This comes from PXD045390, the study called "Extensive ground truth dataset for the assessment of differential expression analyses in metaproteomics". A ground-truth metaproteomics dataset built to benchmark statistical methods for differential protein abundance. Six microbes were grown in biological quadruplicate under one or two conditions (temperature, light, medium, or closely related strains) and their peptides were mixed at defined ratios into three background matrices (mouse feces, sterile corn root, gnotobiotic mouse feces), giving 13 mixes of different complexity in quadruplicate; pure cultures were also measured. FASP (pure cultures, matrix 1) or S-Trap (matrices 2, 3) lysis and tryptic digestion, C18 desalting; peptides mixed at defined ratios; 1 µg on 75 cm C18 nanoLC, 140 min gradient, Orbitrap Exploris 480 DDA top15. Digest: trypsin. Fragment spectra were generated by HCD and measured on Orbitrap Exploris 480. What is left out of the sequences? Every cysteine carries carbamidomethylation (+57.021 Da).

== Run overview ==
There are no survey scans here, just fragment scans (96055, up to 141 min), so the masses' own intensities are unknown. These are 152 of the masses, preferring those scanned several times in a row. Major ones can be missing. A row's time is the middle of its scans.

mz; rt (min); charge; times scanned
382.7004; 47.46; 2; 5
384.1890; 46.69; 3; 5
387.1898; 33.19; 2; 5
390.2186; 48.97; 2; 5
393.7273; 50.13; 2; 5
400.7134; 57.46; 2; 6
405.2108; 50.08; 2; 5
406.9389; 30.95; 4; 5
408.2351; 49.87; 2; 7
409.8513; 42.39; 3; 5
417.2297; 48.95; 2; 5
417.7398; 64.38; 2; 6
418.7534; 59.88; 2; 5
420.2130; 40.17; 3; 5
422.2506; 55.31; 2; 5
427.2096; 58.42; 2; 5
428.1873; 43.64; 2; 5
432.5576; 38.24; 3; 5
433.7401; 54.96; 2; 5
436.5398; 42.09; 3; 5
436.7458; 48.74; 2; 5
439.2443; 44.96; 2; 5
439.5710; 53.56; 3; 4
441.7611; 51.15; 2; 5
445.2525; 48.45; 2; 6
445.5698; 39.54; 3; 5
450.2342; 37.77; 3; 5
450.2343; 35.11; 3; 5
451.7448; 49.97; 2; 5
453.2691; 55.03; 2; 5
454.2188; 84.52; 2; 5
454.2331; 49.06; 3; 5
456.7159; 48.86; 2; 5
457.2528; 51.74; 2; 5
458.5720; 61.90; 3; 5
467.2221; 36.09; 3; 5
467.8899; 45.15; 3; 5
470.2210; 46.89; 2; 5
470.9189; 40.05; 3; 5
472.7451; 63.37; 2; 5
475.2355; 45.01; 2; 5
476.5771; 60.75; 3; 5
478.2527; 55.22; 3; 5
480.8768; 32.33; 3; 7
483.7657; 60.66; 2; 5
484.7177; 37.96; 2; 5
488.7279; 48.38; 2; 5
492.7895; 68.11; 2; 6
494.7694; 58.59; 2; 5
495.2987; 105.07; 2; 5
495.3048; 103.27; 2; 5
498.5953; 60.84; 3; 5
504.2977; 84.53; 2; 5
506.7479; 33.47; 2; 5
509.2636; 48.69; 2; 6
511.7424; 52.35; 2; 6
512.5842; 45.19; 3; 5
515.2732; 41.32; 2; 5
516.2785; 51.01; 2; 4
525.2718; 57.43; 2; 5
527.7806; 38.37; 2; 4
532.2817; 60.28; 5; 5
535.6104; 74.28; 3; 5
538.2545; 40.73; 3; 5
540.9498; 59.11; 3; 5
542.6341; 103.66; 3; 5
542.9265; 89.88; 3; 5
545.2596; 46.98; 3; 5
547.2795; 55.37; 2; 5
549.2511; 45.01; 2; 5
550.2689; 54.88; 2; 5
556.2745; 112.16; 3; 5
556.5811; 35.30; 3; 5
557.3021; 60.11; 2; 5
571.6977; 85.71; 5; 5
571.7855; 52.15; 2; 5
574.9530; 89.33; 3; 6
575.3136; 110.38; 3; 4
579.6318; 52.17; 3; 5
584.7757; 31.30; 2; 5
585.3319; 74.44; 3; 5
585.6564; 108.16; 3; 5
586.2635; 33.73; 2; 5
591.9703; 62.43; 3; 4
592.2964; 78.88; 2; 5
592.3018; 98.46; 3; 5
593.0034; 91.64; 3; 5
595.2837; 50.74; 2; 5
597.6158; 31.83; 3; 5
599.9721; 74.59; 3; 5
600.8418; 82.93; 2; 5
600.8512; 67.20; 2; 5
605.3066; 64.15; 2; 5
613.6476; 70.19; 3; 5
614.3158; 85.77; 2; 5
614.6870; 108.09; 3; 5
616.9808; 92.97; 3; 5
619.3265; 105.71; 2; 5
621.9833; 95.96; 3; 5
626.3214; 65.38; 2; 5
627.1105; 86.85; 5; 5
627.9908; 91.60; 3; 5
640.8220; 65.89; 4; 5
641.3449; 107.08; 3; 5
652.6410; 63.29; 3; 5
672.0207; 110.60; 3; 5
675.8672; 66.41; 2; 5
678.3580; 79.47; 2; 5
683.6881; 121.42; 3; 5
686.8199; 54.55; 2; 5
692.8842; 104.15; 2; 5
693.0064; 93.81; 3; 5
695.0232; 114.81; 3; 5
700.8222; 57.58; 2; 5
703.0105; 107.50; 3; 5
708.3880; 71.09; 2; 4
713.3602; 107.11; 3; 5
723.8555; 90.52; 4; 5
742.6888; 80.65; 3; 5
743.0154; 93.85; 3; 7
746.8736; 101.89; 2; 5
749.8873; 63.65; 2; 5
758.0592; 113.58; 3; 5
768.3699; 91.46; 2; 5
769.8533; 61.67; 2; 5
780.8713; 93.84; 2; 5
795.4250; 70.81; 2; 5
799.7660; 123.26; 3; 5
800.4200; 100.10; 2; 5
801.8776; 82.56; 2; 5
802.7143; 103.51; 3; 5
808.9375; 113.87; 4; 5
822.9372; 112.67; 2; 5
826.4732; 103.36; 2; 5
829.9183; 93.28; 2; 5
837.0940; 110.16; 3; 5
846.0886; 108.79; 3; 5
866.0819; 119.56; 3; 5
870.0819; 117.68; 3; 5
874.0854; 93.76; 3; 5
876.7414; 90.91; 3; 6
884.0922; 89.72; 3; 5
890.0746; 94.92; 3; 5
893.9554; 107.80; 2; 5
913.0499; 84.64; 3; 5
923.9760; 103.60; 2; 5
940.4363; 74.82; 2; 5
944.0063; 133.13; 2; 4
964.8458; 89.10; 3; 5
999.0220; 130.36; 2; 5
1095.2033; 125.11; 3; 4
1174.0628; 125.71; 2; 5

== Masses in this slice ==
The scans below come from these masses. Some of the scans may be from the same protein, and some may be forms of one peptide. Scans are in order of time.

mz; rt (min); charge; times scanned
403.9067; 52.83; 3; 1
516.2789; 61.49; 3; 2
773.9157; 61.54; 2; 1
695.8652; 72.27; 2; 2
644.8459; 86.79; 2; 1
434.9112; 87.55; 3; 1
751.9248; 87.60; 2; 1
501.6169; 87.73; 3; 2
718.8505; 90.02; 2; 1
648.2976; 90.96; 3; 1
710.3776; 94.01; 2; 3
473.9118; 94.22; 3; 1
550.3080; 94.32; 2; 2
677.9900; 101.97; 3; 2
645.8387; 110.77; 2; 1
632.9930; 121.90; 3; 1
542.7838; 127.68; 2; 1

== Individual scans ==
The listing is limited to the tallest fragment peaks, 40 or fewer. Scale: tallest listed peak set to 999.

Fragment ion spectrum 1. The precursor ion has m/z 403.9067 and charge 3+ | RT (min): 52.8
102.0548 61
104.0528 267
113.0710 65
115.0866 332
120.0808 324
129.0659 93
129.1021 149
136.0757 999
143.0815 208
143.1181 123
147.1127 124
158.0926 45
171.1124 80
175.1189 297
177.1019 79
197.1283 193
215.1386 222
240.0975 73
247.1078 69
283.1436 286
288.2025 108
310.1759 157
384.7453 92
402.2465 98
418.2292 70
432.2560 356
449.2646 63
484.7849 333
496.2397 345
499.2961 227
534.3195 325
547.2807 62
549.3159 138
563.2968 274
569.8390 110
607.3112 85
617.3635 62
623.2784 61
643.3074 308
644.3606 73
Peptide call: AAVAELRPNIR, confident, 99%
Protein: glutamine--fructose-6-phosphate transaminase (isomerizing) (glxB, Q1M5H9, Rhizobium johnstonii)
What each peak is: 484.78 (y8++); 115.09 (a2+); 534.32 (y9++); 175.12 (y1+); 499.30 (y4+); 143.08 (b2+); 569.84 (y10++); 288.20 (y2+); 402.25 (y3+); 384.75 (y6++); 449.26 (y7++); 102.05 (immonium E); 158.09 (y1-NH3+)

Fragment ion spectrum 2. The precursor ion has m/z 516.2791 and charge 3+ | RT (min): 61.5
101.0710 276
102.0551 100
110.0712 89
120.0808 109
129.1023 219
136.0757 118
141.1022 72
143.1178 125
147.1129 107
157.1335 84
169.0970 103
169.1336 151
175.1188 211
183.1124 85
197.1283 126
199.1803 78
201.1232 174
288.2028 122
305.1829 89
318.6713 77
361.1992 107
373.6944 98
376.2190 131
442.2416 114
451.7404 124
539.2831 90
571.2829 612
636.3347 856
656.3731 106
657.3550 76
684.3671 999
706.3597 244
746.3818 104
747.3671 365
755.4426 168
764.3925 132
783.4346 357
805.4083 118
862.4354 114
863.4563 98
Peptide call: RAVDELVQPYAGTK, confident, 99%
Protein: Adenine phosphoribosyltransferase (apt, Q1MDK6, Rhizobium johnstonii)
What each peak is: 684.37 (b6+); 636.33 (y6+); 571.28 (b5+); 747.37 (y7-NH3+); 783.43 (b7+); 101.07 (immonium Q); 129.10 (y1-H2O+); 755.44 (a7+); 764.39 (y7+); 376.22 (y4+); 136.08 (immonium Y); 442.24 (b4+); 147.11 (y1+); 656.37 (a6+); 746.38 (y7-H2O+); 102.06 (immonium E); 373.69 (y7-H2O++); 863.46 (y8+); 539.28 (y5+); 305.18 (y3+); 318.67 (y6++)

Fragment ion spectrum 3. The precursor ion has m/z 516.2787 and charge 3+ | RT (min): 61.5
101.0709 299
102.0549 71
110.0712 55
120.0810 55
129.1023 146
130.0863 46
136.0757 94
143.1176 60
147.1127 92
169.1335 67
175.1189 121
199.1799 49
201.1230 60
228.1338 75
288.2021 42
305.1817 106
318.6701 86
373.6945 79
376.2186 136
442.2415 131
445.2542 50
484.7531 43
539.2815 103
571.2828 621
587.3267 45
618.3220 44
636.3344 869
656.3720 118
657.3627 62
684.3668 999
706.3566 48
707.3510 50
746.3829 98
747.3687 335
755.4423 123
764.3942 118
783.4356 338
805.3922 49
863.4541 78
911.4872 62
Same precursor as scan 2 and at about the same time. The peaks in common include scan 2's y1+, y3+, y4+, y5+, y6+, y6++, y7+ and y8+.
Peptide call: RAVDELVQPYAGTK, confident, 99%
Protein: Adenine phosphoribosyltransferase (apt, Q1MDK6, Rhizobium johnstonii)
What each peak is: 684.37 (b6+); 636.33 (y6+); 571.28 (b5+); 783.44 (b7+); 747.37 (y7-NH3+); 101.07 (immonium Q); 129.10 (y1-H2O+); 376.22 (y4+); 442.24 (b4+); 755.44 (a7+); 764.39 (y7+); 656.37 (a6+); 305.18 (y3+); 539.28 (y5+); 746.38 (y7-H2O+); 136.08 (immonium Y); 147.11 (y1+); 318.67 (y6++); 373.69 (y7-H2O++); 863.45 (y8+); 228.13 (internal-VQ); 102.05 (immonium E); 911.49 (b8+); 130.09 (y1-NH3+); 618.32 (y6-H2O+)

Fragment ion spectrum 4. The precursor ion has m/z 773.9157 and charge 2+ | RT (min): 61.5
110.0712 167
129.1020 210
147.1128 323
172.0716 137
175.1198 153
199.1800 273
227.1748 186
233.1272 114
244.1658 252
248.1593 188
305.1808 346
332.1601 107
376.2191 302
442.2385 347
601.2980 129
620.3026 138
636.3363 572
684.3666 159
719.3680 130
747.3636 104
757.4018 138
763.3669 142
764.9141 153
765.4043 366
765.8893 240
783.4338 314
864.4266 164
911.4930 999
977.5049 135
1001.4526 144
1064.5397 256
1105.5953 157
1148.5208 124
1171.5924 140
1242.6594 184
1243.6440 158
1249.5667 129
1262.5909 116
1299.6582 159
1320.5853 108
The same neutral mass as scan 2, at another charge and at about the same time. Shared peaks include scan 2's b4+, b6+, b7+, y1+, y3+, y4+ and y6+.
Peptide call: RAVDELVQPYAGTK, confident, 99%
Protein: Adenine phosphoribosyltransferase (apt, Q1MDK6, Rhizobium johnstonii)
What each peak is: 911.49 (b8+); 636.34 (y6+); 765.40 (parent-NH3++); 442.24 (b4+); 305.18 (y3+); 147.11 (y1+); 783.43 (b7+); 376.22 (y4+); 129.10 (y1-H2O+); 248.16 (y2+); 1242.66 (b11+); 1299.66 (b12+); 684.37 (b6+); 1105.60 (y10+); 764.91 (parent-H2O++); 1171.59 (b10+); 332.16 (internal-PYA); 747.36 (y7-NH3+)

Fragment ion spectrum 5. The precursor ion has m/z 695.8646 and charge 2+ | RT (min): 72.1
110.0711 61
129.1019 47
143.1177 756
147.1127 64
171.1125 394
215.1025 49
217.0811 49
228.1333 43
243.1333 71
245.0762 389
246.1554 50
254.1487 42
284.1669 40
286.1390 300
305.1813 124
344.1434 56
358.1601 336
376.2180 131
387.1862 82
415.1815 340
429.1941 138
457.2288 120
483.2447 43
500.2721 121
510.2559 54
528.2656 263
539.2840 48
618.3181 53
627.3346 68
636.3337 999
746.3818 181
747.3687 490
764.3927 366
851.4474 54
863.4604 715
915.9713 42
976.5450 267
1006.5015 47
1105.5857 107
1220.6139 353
Against scan 3, the neutral mass is about 156.10 Da lighter. The peaks in common include scan 3's y1+, y3+, y4+, y5+, y6+, y7+ and y8+. Shifted by that mass: that scan's b4+ to 286.14 (b3+ here), b5+ to 415.18 (b4+ here), b6+ to 528.27 (b5+ here), b7+ to 627.33 (b6+ here).
Peptide call: AVDELVQPYAGTK, confident, 99%
Protein: Adenine phosphoribosyltransferase (apt, Q1MDK6, Rhizobium johnstonii)
What each peak is: 636.33 (y6+); 143.12 (a2+); 863.46 (y8+); 747.37 (y7-NH3+); 171.11 (b2+); 245.08 (internal-DE); 764.39 (y7+); 1220.61 (y11+); 415.18 (b4+); 358.16 (internal-DEL); 286.14 (b3+); 976.55 (y9+); 528.27 (b5+); 746.38 (y7-H2O+); 376.22 (y4+); 305.18 (y3+); 500.27 (a5+); 457.23 (internal-VDEL); 1105.59 (y10+); 387.19 (a4+); 243.13 (internal-EL); 627.33 (b6+); 147.11 (y1+); 344.14 (internal-VDE); 510.26 (b5-H2O+); 618.32 (y6-H2O+); 217.08 (internal-DE-CO); 215.10 (internal-VD); 539.28 (y5+); 129.10 (y1-H2O+); 228.13 (internal-VQ)

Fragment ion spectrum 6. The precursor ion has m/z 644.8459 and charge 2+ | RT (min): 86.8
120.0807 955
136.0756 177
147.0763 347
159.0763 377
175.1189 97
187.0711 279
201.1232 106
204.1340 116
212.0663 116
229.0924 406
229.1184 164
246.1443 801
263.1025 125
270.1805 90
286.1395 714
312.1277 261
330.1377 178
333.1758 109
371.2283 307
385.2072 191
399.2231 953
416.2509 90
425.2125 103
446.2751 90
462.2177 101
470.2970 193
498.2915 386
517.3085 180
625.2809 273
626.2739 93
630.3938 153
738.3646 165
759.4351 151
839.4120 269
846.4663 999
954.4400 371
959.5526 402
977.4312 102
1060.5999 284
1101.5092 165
Peptide call: NNTISELAASIR, confident, 99%
Protein: Adenine phosphoribosyltransferase (apt, Q1MDK6, Rhizobium johnstonii)
What each peak is: 846.47 (y8+); 229.09 (b2+); 959.55 (y9+); 1060.60 (y10+); 312.13 (b3-H2O+); 385.21 (internal-ELAA); 517.31 (y5+); 330.14 (b3+); 630.39 (y6+); 759.44 (y7+); 212.07 (b2-NH3+); 425.21 (b4-H2O+); 175.12 (y1+); 446.28 (y4+)
Probably mixed in: DAFDTLYEEGK [z=2] - 187.07 (b2+); 204.13 (y2+); 333.18 (y3+); 462.22 (y4+); 625.28 (y5+); 738.36 (y6+); 839.41 (y7+); 954.44 (y8+); 1101.51 (y9+)

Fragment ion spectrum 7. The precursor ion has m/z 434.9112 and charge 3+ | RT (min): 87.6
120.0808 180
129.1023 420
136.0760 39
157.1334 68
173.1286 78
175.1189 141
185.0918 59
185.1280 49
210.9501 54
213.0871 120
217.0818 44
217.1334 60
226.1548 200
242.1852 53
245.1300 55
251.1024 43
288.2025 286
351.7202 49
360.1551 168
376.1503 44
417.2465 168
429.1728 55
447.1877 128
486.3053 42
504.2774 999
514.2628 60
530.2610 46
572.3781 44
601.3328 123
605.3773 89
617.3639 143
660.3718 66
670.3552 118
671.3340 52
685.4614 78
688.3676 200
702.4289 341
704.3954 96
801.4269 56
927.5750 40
Peptide call: PDYPKPGIIFR, confident, 99%
Protein: Adenine phosphoribosyltransferase (apt, Q1MDK6, Rhizobium johnstonii)
What each peak is: 702.43 (y6+); 120.08 (immonium F); 175.12 (y1+); 213.09 (b2+); 605.38 (y5+); 185.09 (a2+); 351.72 (y6++); 376.15 (b3+); 927.58 (y8+); 136.08 (immonium Y)

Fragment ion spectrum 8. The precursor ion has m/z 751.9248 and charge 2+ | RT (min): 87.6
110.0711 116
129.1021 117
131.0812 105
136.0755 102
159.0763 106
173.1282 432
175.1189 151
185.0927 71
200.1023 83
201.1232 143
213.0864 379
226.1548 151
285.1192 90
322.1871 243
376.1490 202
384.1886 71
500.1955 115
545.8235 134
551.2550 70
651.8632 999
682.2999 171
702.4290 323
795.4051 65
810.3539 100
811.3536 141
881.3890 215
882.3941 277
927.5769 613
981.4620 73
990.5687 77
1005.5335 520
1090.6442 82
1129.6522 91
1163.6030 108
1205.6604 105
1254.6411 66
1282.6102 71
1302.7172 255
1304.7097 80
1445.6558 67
Relative to scan 7, the neutral mass is about 200.12 Da heavier. The peaks in common include scan 7's y1+, y6+ and y8+.
Peptide call: SIPDYPKPGIIFR, confident, 99%
Protein: Adenine phosphoribosyltransferase (apt, Q1MDK6, Rhizobium johnstonii)
What each peak is: 651.86 (y11++); 927.58 (y8+); 173.13 (a2+); 213.09 (internal-PD); 702.43 (y6+); 1302.72 (y11+); 322.19 (y2+); 376.15 (internal-PDY); 226.15 (internal-PK); 175.12 (y1+); 201.12 (b2+); 545.82 (y9++); 1205.66 (y10+); 136.08 (immonium Y); 1090.64 (y9+); 185.09 (internal-PD-CO)
Probably mixed in: ASGSVVVAHYAGATVAQMNDFR [z=3] - 159.08 (b2+); 551.26 (y4+); 682.30 (y5+); 810.35 (y6+); 881.39 (y7+)

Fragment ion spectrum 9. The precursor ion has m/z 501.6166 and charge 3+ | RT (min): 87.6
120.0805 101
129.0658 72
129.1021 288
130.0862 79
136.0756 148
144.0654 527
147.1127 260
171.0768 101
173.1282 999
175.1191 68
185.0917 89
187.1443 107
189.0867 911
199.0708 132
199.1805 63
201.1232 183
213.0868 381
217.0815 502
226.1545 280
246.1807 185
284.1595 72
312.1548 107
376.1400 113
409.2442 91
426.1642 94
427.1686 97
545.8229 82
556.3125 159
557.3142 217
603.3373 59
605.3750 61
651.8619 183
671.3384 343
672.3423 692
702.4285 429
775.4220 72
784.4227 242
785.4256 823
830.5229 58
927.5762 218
The same neutral mass as scan 8, at another charge and at about the same time. The peaks in common include that scan's b2+, y1+, y6+, y8+, y9++ and y11++.
Peptide call: SIPDYPKPGIIFR, confident, 99%
Protein: Adenine phosphoribosyltransferase (apt, Q1MDK6, Rhizobium johnstonii)
What each peak is: 173.13 (a2+); 702.43 (y6+); 927.58 (y8+); 651.86 (y11++); 201.12 (b2+); 136.08 (immonium Y); 120.08 (immonium F); 545.82 (y9++); 175.12 (y1+); 605.38 (y5+); 603.34 (y10++); 830.52 (y7+)
Probably mixed in: DTLDFYVK [z=2] - 147.11 (y1+); 217.08 (b2+); 246.18 (y2+); 409.24 (y3+); 556.31 (y4+); 671.34 (y5+); 784.42 (y6+)

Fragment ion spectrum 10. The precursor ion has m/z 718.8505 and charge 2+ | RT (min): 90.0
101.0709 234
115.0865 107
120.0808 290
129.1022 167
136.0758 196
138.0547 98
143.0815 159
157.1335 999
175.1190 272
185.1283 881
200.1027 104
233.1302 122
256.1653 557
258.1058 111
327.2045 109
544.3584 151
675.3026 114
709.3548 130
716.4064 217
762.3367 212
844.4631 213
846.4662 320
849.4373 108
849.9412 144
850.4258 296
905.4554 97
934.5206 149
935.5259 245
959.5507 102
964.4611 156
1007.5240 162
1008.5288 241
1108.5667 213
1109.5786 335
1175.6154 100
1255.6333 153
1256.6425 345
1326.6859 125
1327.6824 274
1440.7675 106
Peptide call: M(ox)DNTISELAASIR, probable, 90%
Protein: Adenine phosphoribosyltransferase (apt, Q1MDK6, Rhizobium johnstonii) (or a close relative)
What each peak is: 846.47 (y8+); 175.12 (y1+); 959.55 (y9+)

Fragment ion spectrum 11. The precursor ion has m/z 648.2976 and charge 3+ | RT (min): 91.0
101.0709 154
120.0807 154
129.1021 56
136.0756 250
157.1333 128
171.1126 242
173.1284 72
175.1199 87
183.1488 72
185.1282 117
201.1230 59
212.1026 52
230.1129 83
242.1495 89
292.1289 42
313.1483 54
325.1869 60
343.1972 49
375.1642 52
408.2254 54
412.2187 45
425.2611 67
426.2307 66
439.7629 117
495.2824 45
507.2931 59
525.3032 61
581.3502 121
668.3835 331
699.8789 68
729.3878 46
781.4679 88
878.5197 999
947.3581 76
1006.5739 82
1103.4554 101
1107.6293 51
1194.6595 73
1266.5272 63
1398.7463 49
Peptide call: IAYSLEYGVDEMEMHR, probable, 90%
Protein: Adenine phosphoribosyltransferase (apt, Q1MDK6, Rhizobium johnstonii)
What each peak is: 136.08 (immonium Y); 157.13 (a2+); 185.13 (b2+); 1103.46 (y9+); 175.12 (y1+); 947.36 (y7+); 1266.53 (y10+)
Probably mixed in: LGATTVGFSTQPLSGVHLR [z=3] - 171.11 (b2+); 242.15 (b3+); 343.20 (b4+); 425.26 (y3+); 581.35 (y5+); 668.38 (y6+); 781.47 (y7+); 878.52 (y8+); 1006.57 (y9+); 1107.63 (y10+); 1194.66 (y11+); 1398.75 (y13+)

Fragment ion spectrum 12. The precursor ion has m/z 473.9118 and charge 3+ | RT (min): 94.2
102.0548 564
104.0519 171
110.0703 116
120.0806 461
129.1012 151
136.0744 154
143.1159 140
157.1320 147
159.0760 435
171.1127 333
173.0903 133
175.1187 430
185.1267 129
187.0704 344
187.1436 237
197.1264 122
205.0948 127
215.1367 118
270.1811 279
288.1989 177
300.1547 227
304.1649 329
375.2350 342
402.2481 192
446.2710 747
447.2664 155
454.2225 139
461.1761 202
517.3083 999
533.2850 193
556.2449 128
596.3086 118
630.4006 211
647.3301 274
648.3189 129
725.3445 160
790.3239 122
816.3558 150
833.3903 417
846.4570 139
Relative to scan 6, this peptide measures about 131.04 Da heavier. The peaks in common include that scan's y1+, y4+, y5+, y6+ and y8+. Moved by the same mass: that scan's b3+ to 461.18 (b4+ here).
Peptide call: MNNTISELAASIR, confident, 99%
Protein: Adenine phosphoribosyltransferase (apt, Q1MDK6, Rhizobium johnstonii)
What each peak is: 517.31 (y5+); 446.27 (y4+); 102.05 (immonium E); 175.12 (y1+); 375.24 (y3+); 630.40 (y6+); 461.18 (b4+); 288.20 (y2+); 104.05 (immonium M); 846.46 (y8+); 556.24 (b5-H2O+)

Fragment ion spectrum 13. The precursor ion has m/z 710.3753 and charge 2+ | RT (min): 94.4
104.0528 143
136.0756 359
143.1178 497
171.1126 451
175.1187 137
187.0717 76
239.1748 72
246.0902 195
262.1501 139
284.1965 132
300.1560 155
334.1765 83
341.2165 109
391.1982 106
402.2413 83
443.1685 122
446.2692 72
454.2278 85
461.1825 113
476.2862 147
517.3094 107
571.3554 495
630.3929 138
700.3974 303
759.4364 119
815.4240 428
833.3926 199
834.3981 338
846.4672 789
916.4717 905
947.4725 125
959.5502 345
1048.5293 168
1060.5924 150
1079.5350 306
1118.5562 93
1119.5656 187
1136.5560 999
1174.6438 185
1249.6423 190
The same neutral mass as scan 12, in a different charge state and at about the same time. The peaks in common include that scan's b4+, y1+, y4+, y5+, y6+ and y8+.
Peptide call: MNNTISELAASIR, probable, 90%
Protein: Adenine phosphoribosyltransferase (apt, Q1MDK6, Rhizobium johnstonii)
What each peak is: 846.47 (y8+); 959.55 (y9+); 246.09 (b2+); 1174.64 (y11+); 1060.59 (y10+); 104.05 (immonium M); 630.39 (y6+); 175.12 (y1+); 443.17 (b4-H2O+); 759.44 (y7+); 461.18 (b4+); 517.31 (y5+); 446.27 (y4+)
Probably mixed in: GILGYTDEPLVSR [z=2] - 171.11 (b2+); 262.15 (y2+); 284.20 (b3+); 341.22 (b4+); 571.36 (y5+); 700.40 (y6+); 815.42 (y7+); 916.47 (y8+); 1079.54 (y9+); 1136.56 (y10+); 1249.64 (y11+)

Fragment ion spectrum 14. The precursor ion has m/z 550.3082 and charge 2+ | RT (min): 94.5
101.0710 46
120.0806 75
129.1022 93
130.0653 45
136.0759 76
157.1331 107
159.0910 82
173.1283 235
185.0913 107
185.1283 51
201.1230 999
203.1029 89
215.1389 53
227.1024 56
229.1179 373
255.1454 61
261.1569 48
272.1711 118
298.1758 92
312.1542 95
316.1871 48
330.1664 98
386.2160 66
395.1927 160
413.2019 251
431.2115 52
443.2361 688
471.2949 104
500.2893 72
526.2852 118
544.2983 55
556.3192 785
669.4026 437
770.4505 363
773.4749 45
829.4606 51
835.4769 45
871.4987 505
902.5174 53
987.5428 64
Peptide call: DITTLLGNPR, confident, 99%
Protein: Adenine phosphoribosyltransferase (apt, Q1MDK6, Rhizobium johnstonii)
What each peak is: 201.12 (a2+); 556.32 (y5+); 443.24 (y4+); 871.50 (y8+); 669.40 (y6+); 229.12 (b2+); 770.45 (y7+); 413.20 (b4-H2O+); 272.17 (y2+); 526.29 (b5-H2O+); 185.09 (internal-TT-H2O); 330.17 (b3+); 312.15 (b3-H2O+); 298.18 (internal-ITT-H2O); 203.10 (internal-TT); 386.22 (y3+); 255.15 (y2-NH3+); 544.30 (b5+); 215.14 (internal-IT); 431.21 (b4+); 316.19 (internal-ITT)

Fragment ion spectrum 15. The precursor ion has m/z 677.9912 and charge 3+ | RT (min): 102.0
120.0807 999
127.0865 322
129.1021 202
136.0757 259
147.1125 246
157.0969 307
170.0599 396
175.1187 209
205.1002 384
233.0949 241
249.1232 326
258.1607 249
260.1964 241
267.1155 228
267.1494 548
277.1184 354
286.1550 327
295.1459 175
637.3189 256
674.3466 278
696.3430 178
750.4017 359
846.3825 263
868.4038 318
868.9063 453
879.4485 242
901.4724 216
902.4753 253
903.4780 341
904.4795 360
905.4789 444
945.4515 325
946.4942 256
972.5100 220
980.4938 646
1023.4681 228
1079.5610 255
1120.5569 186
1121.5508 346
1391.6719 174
Peptide call: VWEPEPATVYFWDHQK, probable, 90%
Protein: glutamine--fructose-6-phosphate transaminase (isomerizing) (glxB, Q1M5H9, Rhizobium johnstonii)
What each peak is: 120.08 (immonium F); 286.16 (b2+); 136.08 (immonium Y); 258.16 (a2+); 147.11 (y1+); 1023.47 (y7+); 129.10 (y1-H2O+); 696.34 (y11++); 1391.67 (y11+)
Probably mixed in: TVSKDDEAVLANLEQELR [z=3] - 175.12 (y1+); 674.35 (y5+); 846.38 (b8+); 901.47 (y7+); 945.45 (b9+); 972.51 (y8+)

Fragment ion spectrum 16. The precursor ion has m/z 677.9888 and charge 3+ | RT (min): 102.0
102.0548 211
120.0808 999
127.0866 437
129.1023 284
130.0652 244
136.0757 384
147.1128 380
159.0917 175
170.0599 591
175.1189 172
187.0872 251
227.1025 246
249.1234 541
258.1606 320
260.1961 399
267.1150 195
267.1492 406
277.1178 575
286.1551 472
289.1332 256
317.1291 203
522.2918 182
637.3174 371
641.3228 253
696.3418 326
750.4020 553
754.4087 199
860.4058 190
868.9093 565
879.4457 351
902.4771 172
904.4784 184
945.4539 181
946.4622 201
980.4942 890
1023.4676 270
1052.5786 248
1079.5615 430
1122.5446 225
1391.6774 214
Same precursor as scan 15 and at about the same time. Shared peaks include scan 15's b2+, y1+, y7+, y11+ and y11++.
Peptide call: VWEPEPATVYFWDHQK, probable, 90%
Protein: glutamine--fructose-6-phosphate transaminase (isomerizing) (glxB, Q1M5H9, Rhizobium johnstonii)
What each peak is: 120.08 (immonium F); 286.16 (b2+); 136.08 (immonium Y); 147.11 (y1+); 696.34 (y11++); 258.16 (a2+); 129.10 (y1-H2O+); 1023.47 (y7+); 1122.54 (y8+); 1391.68 (y11+); 102.05 (immonium E); 860.41 (y6+); 159.09 (immonium W)

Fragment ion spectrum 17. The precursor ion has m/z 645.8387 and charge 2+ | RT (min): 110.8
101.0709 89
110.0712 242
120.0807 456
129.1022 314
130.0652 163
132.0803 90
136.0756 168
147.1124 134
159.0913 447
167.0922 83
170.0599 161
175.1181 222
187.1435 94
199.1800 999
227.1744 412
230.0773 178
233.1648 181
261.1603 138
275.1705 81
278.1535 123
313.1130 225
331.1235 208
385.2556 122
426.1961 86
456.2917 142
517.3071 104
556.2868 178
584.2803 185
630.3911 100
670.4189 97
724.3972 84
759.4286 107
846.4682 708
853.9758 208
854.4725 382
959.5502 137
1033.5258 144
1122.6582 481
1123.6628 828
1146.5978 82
Peptide call: DNTISELAASIR via the M+1 peak, confident, 99%
Protein: Adenine phosphoribosyltransferase (apt, Q1MDK6, Rhizobium johnstonii) (or a close relative)
What each peak is: 846.47 (y8+); 313.11 (b3-H2O+); 175.12 (y1+); 331.12 (b3+); 230.08 (b2+); 959.55 (y9+); 759.43 (y7+); 517.31 (y5+); 630.39 (y6+); 426.20 (b4-H2O+)

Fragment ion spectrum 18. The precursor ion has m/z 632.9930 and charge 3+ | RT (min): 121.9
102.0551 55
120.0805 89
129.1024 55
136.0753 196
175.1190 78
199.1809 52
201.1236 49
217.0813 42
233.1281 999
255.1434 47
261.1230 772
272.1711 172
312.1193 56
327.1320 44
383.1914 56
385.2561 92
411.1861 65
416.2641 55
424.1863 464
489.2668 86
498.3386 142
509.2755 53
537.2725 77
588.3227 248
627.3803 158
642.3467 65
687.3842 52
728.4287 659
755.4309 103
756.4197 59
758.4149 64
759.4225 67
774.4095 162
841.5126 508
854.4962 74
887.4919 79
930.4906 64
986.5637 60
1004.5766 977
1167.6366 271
Peptide call: none found

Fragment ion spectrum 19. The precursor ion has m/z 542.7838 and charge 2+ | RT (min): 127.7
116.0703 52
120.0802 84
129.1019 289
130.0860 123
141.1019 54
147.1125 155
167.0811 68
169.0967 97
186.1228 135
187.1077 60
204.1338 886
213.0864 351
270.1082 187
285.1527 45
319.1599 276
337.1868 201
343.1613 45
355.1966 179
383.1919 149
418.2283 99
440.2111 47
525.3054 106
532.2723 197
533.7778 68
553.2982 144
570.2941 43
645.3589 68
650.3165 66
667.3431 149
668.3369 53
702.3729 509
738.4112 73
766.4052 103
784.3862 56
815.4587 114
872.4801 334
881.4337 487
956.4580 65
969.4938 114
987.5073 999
Peptide call: no peptide assigned

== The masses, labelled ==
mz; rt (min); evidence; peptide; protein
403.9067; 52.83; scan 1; AAVAELRPNIR; glxB
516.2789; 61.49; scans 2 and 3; RAVDELVQPYAGTK; apt
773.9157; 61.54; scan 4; RAVDELVQPYAGTK; apt
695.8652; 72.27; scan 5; AVDELVQPYAGTK; apt
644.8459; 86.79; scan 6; NNTISELAASIR; apt
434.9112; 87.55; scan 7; PDYPKPGIIFR; apt
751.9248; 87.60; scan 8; SIPDYPKPGIIFR; apt
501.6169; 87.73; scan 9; SIPDYPKPGIIFR; apt
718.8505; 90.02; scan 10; M(ox)DNTISELAASIR; apt (or a close relative)
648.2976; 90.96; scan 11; IAYSLEYGVDEMEMHR; apt
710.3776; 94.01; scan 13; MNNTISELAASIR; apt
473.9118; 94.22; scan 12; MNNTISELAASIR; apt
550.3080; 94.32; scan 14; DITTLLGNPR; apt
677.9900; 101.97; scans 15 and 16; VWEPEPATVYFWDHQK; glxB
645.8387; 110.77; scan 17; DNTISELAASIR via the M+1 peak; apt (or a close relative)
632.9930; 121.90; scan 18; unknown; -
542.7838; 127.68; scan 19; unknown; -

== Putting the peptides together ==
- Scans 1, 15 and 16: 2 peptides of glutamine--fructose-6-phosphate transaminase (isomerizing) (glxB, Q1M5H9, Rhizobium johnstonii). These scans cover residues 101-111 and 285-300 of its 302 residues.
- Scans 2, 3, 4, 5, 6, 7, 8, 9, 10, 11, 12, 13, 14 and 17: 10 peptides of Adenine phosphoribosyltransferase (apt, Q1MDK6, Rhizobium johnstonii). These scans cover residues 1-36, 40-53 and 95-110 of its 180 residues. 2 of the peptides could also come from a close relative.